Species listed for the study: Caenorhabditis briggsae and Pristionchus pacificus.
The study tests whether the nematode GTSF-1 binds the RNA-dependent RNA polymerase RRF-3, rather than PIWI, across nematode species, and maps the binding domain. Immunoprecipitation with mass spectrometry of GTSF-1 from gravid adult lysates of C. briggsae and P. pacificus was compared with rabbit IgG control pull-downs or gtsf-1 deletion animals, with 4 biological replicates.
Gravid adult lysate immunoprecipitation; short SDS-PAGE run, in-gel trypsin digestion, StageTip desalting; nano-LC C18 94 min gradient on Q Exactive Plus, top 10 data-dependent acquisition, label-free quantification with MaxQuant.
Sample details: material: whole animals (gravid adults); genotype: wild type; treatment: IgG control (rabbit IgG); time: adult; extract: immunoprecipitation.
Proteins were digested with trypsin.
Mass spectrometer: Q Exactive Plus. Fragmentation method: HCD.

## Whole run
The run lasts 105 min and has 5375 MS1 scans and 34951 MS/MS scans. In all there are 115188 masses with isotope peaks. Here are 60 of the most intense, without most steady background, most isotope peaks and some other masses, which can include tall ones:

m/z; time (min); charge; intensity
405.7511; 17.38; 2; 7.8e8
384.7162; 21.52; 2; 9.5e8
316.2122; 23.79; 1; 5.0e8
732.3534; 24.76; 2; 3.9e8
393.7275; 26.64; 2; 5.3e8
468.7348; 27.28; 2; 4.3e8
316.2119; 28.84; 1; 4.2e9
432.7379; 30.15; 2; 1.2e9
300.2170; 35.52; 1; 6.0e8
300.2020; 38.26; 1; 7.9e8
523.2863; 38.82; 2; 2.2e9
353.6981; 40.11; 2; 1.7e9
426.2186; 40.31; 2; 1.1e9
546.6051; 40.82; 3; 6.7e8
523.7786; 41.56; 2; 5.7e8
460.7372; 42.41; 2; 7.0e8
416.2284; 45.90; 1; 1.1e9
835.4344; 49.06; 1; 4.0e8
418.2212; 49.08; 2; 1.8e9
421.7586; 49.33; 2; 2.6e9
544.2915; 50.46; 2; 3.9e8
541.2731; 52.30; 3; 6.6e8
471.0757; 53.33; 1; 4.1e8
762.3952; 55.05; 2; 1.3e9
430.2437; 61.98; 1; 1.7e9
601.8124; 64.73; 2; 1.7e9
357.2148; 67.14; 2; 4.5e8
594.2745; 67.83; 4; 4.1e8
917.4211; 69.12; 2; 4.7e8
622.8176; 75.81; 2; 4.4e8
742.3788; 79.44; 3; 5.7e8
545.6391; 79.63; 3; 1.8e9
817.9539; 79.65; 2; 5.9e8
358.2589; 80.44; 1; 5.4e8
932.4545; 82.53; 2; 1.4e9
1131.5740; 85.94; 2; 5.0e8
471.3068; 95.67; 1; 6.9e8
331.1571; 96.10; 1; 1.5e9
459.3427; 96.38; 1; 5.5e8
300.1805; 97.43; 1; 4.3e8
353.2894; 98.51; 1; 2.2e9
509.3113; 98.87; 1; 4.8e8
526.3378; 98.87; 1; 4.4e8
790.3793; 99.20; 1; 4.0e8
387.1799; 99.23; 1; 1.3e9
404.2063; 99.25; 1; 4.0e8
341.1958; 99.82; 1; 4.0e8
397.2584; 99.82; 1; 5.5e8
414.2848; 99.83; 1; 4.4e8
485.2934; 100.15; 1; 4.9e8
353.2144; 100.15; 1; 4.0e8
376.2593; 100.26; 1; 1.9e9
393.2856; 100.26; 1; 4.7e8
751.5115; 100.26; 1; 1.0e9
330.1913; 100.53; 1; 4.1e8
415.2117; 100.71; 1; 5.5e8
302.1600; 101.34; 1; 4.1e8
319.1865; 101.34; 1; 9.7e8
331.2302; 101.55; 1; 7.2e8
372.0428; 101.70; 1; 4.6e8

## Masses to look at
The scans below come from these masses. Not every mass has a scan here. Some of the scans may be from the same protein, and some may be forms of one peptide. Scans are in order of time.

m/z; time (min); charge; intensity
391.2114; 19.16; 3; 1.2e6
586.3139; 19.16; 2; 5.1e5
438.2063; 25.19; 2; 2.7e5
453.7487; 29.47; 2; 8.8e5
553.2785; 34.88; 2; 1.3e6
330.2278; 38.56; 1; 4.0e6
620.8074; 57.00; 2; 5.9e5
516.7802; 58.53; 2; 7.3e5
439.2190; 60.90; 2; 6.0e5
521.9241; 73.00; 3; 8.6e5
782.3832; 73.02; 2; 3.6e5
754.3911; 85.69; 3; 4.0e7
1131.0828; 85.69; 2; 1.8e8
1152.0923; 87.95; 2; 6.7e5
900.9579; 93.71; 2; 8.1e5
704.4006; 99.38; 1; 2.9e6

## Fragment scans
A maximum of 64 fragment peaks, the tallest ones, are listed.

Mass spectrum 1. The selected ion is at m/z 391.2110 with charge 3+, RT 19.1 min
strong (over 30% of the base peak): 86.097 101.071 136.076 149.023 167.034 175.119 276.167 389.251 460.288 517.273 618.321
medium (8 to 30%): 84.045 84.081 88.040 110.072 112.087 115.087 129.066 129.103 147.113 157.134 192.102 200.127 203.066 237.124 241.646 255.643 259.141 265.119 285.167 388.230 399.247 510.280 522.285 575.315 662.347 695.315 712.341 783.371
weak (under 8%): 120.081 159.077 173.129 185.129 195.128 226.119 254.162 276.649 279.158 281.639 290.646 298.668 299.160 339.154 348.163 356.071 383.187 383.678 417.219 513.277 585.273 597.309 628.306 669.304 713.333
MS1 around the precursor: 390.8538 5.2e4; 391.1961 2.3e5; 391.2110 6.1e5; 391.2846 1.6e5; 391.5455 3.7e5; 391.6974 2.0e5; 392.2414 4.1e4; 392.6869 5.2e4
Assigned peaks:
84.045 imm Q-NH3
86.097 imm L/I
88.040 imm D
101.071 a2
112.087 imm R-NH3
129.066 b2
157.134 internal-AI-CO
175.119 y1
185.129 internal-AI
195.128 y3^2
203.066 internal-SD
226.119 internal-PQ
254.162 internal-RP
255.643 b5^2
259.141 y2-NH3
276.167 y2
279.158 y5-H2O^2
285.167 b3
290.646 b6-NH3^2
299.160 b6^2
348.163 b7-NH3^2
383.187 b8-H2O^2
383.678 b8-NH3^2
389.251 y3
460.288 y4
510.280 b5
513.277 y9-H2O^2
522.285 y9^2
575.315 y5
597.309 b6
662.347 y6
695.315 b7-NH3
712.341 b7
783.371 b8
Rank 1: GARPQSDAITR
How sure: 0.99
Close rivals: none

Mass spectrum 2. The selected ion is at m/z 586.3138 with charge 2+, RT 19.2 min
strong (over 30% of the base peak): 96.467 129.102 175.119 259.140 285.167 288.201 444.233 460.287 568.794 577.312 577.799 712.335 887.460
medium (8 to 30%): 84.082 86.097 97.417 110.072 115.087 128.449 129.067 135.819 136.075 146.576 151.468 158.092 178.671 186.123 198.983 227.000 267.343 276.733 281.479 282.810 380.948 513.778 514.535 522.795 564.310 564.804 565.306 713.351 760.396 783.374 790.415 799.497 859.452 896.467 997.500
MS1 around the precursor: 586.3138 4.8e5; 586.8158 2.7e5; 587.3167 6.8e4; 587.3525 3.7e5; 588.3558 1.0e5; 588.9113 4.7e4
Same neutral mass as scan 1, at another charge and at about the same time. The peaks in common include that scan's b2, b3, b7, b8, y1 and y4.
Assigned peaks:
86.097 imm L/I
129.067 b2
158.092 y1-NH3
175.119 y1
259.140 y2-NH3
285.167 b3
444.233 y8^2
460.287 y4
513.778 y9-NH3^2
577.312 precursor-H2O^2
577.799 precursor-NH3^2
712.335 b7
783.374 b8
790.415 y7
887.460 y8
896.467 b9
997.500 b10
Rank 1: GARPQSDAITR
How sure: 0.99
Close rivals: none

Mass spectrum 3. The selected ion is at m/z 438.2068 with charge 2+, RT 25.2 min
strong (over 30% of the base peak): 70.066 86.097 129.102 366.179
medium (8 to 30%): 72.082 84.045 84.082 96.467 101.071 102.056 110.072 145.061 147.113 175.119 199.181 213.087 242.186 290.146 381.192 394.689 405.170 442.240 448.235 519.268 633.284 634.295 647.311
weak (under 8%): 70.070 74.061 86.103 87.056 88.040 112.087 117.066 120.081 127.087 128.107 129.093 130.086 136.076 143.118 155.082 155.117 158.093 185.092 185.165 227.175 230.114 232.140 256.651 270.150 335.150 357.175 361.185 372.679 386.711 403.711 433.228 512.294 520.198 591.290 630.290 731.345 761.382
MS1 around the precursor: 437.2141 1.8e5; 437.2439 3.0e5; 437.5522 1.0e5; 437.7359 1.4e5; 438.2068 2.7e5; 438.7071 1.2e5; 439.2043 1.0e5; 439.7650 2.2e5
Assigned peaks:
70.066 imm P
86.097 imm L/I
88.040 imm D
112.087 imm R-NH3
117.066 a2
127.087 internal-GP-CO
145.061 b2
155.082 internal-GP
158.093 y1-NH3
175.119 y1
185.092 internal-PD-CO
213.087 internal-PD
335.150 y2
357.175 y6-H2O^2
366.179 y6^2
394.689 y7^2
448.235 y3
519.268 y4
634.295 y5
731.345 y6
Rank 1: SGPDAIC[+57.0215]R
How sure: 0.99
Close rivals: none

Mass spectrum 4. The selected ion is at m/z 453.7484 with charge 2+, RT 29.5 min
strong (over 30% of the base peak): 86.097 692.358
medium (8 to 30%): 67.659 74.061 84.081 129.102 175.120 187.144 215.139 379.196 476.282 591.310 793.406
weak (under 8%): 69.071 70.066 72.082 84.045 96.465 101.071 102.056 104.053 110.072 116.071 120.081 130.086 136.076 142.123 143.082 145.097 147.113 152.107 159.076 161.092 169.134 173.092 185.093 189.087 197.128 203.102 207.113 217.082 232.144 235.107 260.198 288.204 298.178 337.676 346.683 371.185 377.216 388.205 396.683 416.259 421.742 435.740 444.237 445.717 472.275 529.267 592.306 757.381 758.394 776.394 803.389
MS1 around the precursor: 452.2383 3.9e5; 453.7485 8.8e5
Assigned peaks:
72.082 imm V
74.061 imm T
86.097 imm L/I
175.120 y1
185.093 internal-TT-H2O
187.144 a2
189.087 internal-TD-CO
197.128 b2-H2O
203.102 internal-TT
215.139 b2
217.082 internal-TD
298.178 b3-H2O
337.676 y6-H2O^2
346.683 y6^2
377.216 y3
388.205 y7-H2O^2
476.282 y4
591.310 y5
692.358 y6
793.406 y7
Rank 1: ITTDVTTR
How sure: 0.95
Close rivals: none

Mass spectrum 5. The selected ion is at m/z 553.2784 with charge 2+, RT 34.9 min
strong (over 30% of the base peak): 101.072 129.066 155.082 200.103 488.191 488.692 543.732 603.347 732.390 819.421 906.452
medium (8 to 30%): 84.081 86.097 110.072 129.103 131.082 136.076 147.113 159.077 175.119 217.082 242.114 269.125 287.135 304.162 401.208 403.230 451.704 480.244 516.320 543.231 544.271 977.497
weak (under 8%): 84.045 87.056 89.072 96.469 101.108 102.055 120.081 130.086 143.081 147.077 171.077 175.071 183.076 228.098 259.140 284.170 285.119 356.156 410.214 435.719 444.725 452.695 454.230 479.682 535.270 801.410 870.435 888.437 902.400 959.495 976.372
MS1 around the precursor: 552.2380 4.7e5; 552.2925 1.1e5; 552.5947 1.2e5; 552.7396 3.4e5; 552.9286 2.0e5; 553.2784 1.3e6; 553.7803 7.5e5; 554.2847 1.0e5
Assigned peaks:
84.045 imm E-H2O
86.097 imm L/I
101.072 a2
102.055 imm E
129.066 b2
131.082 internal-AS-CO
143.081 internal-AA
147.077 internal-SS-CO
159.077 internal-AS
175.071 internal-SS
175.119 y1
200.103 b3
217.082 internal-SE
259.140 a4
269.125 b4-H2O
287.135 b4
304.162 y2
356.156 b5-H2O
401.208 y7-H2O^2
403.230 y3
410.214 y7^2
444.725 y8-H2O^2
480.244 y9-H2O^2
516.320 y4
544.271 precursor-H2O^2
603.347 y5
732.390 y6
801.410 y7-H2O
819.421 y7
888.437 y8-H2O
906.452 y8
977.497 y9
Rank 1: GAASSESLVER
How sure: 0.99
Close rivals: none

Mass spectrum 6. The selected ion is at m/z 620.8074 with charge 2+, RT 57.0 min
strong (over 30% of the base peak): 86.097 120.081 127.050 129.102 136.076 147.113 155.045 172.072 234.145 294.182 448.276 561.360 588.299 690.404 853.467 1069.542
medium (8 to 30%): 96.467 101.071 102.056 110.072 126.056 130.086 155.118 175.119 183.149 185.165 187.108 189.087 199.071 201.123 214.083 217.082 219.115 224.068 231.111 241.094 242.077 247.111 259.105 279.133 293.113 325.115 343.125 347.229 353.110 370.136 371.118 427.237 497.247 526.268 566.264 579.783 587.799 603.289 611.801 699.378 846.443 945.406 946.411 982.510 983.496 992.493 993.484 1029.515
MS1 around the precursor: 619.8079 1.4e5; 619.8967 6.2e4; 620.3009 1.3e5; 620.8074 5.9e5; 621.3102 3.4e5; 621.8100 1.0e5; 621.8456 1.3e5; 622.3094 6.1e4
Assigned peaks:
86.097 imm L/I
102.056 imm E
129.102 y1-H2O
130.086 y1-NH3
136.076 imm Y
147.113 y1
155.045 b2-NH3
172.072 b2
189.087 internal-SE-CO
199.071 internal-SE-H2O
201.123 internal-LS
217.082 internal-SE
231.111 a3
234.145 y2
241.094 b3-H2O
242.077 b3-NH3
259.105 b3
293.113 internal-EY
347.229 y3
370.136 b4-H2O
371.118 b4-NH3
427.237 y7^2
448.276 y4
526.268 y9-H2O^2
561.360 y5
611.801 precursor-H2O^2
690.404 y6
853.467 y7
982.510 y8
1069.542 y9
Rank 1: GNSEYEITLSK
How sure: 0.99
Close rivals: none

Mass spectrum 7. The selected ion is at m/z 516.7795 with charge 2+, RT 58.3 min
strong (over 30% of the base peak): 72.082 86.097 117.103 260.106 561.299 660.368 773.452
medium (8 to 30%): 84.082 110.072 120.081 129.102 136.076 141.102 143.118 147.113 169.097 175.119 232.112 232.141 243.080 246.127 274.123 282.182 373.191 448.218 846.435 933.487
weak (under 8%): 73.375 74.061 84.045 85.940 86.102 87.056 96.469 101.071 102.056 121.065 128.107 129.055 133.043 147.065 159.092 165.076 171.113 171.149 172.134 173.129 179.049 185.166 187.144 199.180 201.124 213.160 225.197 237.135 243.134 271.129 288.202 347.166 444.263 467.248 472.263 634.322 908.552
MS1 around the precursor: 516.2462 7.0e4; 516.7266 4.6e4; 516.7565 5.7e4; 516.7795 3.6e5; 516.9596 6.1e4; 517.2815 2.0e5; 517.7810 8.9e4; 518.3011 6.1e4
Assigned peaks:
72.082 imm V
74.061 imm T
86.097 imm L/I
133.043 imm C(cam)
175.119 y1
185.166 internal-IV-CO
213.160 internal-IV
232.112 a2
232.141 y2
246.127 internal-C[+57.0215]I-CO
260.106 b2
274.123 internal-C[+57.0215]I
347.166 y3
373.191 b3
444.263 a4
448.218 y4
467.248 y8^2
472.263 b4
561.299 y5
660.368 y6
773.452 y7
933.487 y8
Rank 1: VC[+57.0215]IVITDGR
How sure: 0.99
Close rivals: none

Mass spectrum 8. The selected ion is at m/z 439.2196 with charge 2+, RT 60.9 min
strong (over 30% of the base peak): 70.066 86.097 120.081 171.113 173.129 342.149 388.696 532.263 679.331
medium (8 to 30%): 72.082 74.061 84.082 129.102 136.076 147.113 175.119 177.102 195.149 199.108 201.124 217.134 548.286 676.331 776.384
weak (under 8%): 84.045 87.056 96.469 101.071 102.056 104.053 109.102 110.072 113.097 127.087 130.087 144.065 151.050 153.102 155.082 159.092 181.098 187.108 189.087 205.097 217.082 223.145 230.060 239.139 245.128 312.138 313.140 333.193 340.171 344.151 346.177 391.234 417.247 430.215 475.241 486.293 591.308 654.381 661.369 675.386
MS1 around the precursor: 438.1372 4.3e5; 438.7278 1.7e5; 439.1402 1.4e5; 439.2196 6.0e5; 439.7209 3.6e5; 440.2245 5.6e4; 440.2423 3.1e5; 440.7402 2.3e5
Assigned peaks:
70.066 imm P
74.061 a1
87.056 imm N
120.081 imm F
159.092 imm W
171.113 a2
175.119 y1
177.102 internal-FG-CO
181.098 b2-H2O
199.108 b2
205.097 internal-FG
217.134 internal-PF-CO
245.128 internal-PF
340.171 y5^2
346.177 b3
388.696 y6^2
430.215 precursor-H2O^2
475.241 y3
532.263 y4
679.331 y5
776.384 y6
Rank 1: TPFGNWR
How sure: 0.95
Close rivals: none

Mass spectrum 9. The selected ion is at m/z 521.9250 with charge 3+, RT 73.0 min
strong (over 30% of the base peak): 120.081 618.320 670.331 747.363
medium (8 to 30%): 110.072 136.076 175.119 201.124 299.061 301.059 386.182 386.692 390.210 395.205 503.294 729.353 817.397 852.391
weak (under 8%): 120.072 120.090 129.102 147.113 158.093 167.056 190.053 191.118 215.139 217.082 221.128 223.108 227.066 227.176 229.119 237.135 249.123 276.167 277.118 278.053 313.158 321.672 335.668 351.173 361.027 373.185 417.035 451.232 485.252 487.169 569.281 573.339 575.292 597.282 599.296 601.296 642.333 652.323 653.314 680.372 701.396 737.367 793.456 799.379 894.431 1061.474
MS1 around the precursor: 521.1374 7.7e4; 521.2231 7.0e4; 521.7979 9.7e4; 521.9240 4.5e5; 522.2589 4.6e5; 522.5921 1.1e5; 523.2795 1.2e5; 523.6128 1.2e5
Assigned peaks:
110.072 imm H
120.081 imm F
158.093 y1-NH3
175.119 y1
201.124 internal-DL-CO
221.128 a2
229.119 internal-DL
237.135 internal-HV
249.123 b2
276.167 y2
277.118 internal-FE
335.668 b6^2
373.185 y3-NH3
386.182 b3
390.210 y3
485.252 b4
503.294 y4
599.296 b5
601.296 y5-NH3
618.320 y5
642.333 a6
652.323 b6-H2O
670.331 b6
729.353 y6-H2O
747.363 y6
817.397 b7
894.431 y7
1061.474 b9
Rank 1: TFHVNAFEDLNTR
How sure: 0.99
Close rivals: none

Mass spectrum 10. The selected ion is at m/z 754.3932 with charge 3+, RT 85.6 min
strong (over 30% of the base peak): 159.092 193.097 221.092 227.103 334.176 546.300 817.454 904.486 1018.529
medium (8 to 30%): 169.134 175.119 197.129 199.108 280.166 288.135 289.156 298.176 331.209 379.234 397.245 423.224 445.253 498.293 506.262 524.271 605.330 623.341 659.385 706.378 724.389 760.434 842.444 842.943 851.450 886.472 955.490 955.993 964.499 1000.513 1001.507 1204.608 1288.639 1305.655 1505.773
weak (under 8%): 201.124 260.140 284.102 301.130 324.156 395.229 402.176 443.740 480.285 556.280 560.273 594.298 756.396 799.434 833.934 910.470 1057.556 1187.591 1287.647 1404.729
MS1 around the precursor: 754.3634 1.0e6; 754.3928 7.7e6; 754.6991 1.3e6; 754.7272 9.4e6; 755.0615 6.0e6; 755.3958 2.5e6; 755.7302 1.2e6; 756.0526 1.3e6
Assigned peaks:
159.092 imm W
169.134 internal-PV-CO
175.119 y1
193.097 a2
197.129 internal-PV
199.108 internal-PE-CO
201.124 internal-VT
221.092 b2
227.103 internal-PE
260.140 internal-TW-CO
280.166 internal-PVT-H2O
288.135 internal-TW
298.176 internal-PVT
301.130 internal-WN
324.156 internal-PEP
331.209 y3
334.176 b3
397.245 internal-PVTV
402.176 internal-TWN
423.224 internal-PEPV
443.740 y9-H2O^2
445.253 y4
498.293 internal-PVTVT
524.271 internal-PEPVT
546.300 y5
560.273 b5
594.298 y11-NH3^2
623.341 internal-PEPVTV
659.385 y6
756.396 b7
760.434 y7
817.454 y8
842.444 y16-H2O^2
842.943 y16-NH3^2
851.450 y16^2
886.472 y9-H2O
904.486 y9
955.490 y18-H2O^2
955.993 y18-NH3^2
964.499 y18^2
1000.513 y10-H2O
1001.507 y10-NH3
1018.529 y10
1057.556 b10
1187.591 y11-NH3
1204.608 y11
1287.647 y12-H2O
1288.639 y12-NH3
1305.655 y12
1404.729 y13
1505.773 y14
Rank 1: GYLPEPVTVTWNSGTLTNGVR
How sure: 0.99
Close rivals: none

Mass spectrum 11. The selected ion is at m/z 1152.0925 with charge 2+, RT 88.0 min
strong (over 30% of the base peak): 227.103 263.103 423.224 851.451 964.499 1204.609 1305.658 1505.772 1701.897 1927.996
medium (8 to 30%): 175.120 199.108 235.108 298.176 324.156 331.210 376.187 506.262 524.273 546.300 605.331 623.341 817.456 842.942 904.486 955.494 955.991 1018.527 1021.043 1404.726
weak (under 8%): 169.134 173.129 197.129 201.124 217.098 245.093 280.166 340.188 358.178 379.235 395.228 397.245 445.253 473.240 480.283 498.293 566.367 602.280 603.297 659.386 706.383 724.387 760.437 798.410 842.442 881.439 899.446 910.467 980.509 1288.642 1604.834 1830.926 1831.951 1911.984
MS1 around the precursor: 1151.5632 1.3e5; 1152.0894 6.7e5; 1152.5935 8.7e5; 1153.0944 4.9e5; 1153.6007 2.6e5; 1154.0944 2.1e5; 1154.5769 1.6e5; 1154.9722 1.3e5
Against scan 10, the neutral mass is about 42.01 Da heavier. The peaks in common include that scan's y9, y10, y11, y12, y13, y14, y16^2 and y18^2. Moved by the same mass: that scan's b2 to 263.103, b3 to 376.187, b5 to 602.280, b7 to 798.410.
Assigned peaks:
169.134 internal-PV-CO
173.129 internal-VT-CO
175.120 y1
197.129 internal-PV
199.108 internal-PE-CO
201.124 internal-VT
227.103 internal-PE
235.108 a2
245.093 b2-H2O
263.103 b2
280.166 internal-PVT-H2O
298.176 internal-PVT
324.156 internal-PEP
331.210 y3
340.188 internal-LPE
358.178 b3-H2O
376.187 b3
397.245 internal-PVTV
423.224 internal-PEPV
445.253 y4
473.240 b4
498.293 internal-PVTVT
524.273 internal-PEPVT
546.300 y5
602.280 b5
623.341 internal-PEPVTV
659.386 y6
760.437 y7
798.410 b7
817.456 y8
842.442 y16-H2O^2
842.942 y16-NH3^2
851.451 y16^2
881.439 b8-H2O
899.446 b8
904.486 y9
955.494 y18-H2O^2
955.991 y18-NH3^2
964.499 y18^2
980.509 b9-H2O
1018.527 y10
1021.043 y19^2
1204.609 y11
1288.642 y12-NH3
1305.658 y12
1404.726 y13
1505.772 y14
1604.834 y15
1701.897 y16
1830.926 y17
1927.996 y18
Rank 1: [+42.0106]-GYLPEPVTVTWNSGTLTNGVR
How sure: 0.65
Close rivals: none

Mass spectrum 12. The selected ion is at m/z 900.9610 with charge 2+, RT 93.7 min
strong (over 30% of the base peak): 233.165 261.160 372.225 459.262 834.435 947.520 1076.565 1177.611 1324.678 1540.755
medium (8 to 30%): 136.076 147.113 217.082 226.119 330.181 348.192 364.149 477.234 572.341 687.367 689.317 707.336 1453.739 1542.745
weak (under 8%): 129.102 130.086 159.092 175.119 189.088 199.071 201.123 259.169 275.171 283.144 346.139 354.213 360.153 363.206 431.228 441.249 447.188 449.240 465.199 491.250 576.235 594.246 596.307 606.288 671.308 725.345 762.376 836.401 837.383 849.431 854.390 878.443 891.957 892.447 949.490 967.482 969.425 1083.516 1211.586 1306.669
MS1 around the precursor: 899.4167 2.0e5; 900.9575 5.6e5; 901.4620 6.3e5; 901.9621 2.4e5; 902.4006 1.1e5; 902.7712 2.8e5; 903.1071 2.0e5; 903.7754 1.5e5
Assigned peaks:
129.102 y1-H2O
130.086 y1-NH3
147.113 y1
189.088 internal-SE-CO
199.071 internal-SE-H2O
201.123 internal-LS
217.082 internal-SE
226.119 internal-PQ
233.165 a2
261.160 b2
275.171 y2
330.181 b3-H2O
346.139 internal-SEF-H2O
348.192 b3
354.213 y3-H2O
364.149 internal-SEF
372.225 y3
441.249 y4-H2O
449.240 a4
459.262 y4
465.199 internal-SEFT
477.234 b4
491.250 internal-FTEL
572.341 y5
606.288 b5-H2O
687.367 y6
707.336 b6-H2O
725.345 b6
834.435 y7
854.390 b7
891.957 precursor-H2O^2
892.447 precursor-NH3^2
947.520 y8
967.482 b8
1076.565 y9
1177.611 y10
1306.669 y11-H2O
1324.678 y11
1540.755 y13
Rank 1: FLSEFTELFDISPQK
How sure: 0.99
Close rivals: none

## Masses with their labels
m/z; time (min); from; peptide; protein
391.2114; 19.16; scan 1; GARPQSDAITR; Mup-4 (A0A2A6BPP4)
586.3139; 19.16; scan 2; GARPQSDAITR; Mup-4 (A0A2A6BPP4)
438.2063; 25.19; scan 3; SGPDAIC[+57.0215]R; Mup-4 (A0A2A6BPP4)
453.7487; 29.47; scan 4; ITTDVTTR; Mup-4 (A0A2A6BPP4)
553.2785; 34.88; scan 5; GAASSESLVER; Paqr-1 (A0A2A6BY95)
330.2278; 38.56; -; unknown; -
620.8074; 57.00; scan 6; GNSEYEITLSK; Paqr-1 (A0A2A6BY95)
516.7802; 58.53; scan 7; VC[+57.0215]IVITDGR; Mup-4 (A0A2A6BPP4)
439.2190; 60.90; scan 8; TPFGNWR; Mup-4 (A0A2A6BPP4)
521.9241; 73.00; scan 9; TFHVNAFEDLNTR; Mup-4 (A0A2A6BPP4)
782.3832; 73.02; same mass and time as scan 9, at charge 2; TFHVNAFEDLNTR; Mup-4 (A0A2A6BPP4)
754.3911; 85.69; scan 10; GYLPEPVTVTWNSGTLTNGVR; -
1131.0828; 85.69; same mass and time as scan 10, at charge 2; GYLPEPVTVTWNSGTLTNGVR; -
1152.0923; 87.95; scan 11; [+42.0106]-GYLPEPVTVTWNSGTLTNGVR (uncertain); -
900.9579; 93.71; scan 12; FLSEFTELFDISPQK; Mup-4 (A0A2A6BPP4)
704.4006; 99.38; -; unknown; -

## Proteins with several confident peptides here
- Scans 1, 2, 3, 4, 7, 8, 9 and 12: 7 peptides of Mup-4 (WBGene00092156, A0A2A6BPP4, Pristionchus pacificus). These scans cover residues 459-473, 521-540, 583-595, 679-685, 1457-1464 and 1917-1924 of its 2053 residues.
- Scans 5 and 6: 2 peptides of Paqr-1 (WBGene00101271, A0A2A6BY95, Pristionchus pacificus). These scans cover residues 20-30 and 48-58 of its 445 residues.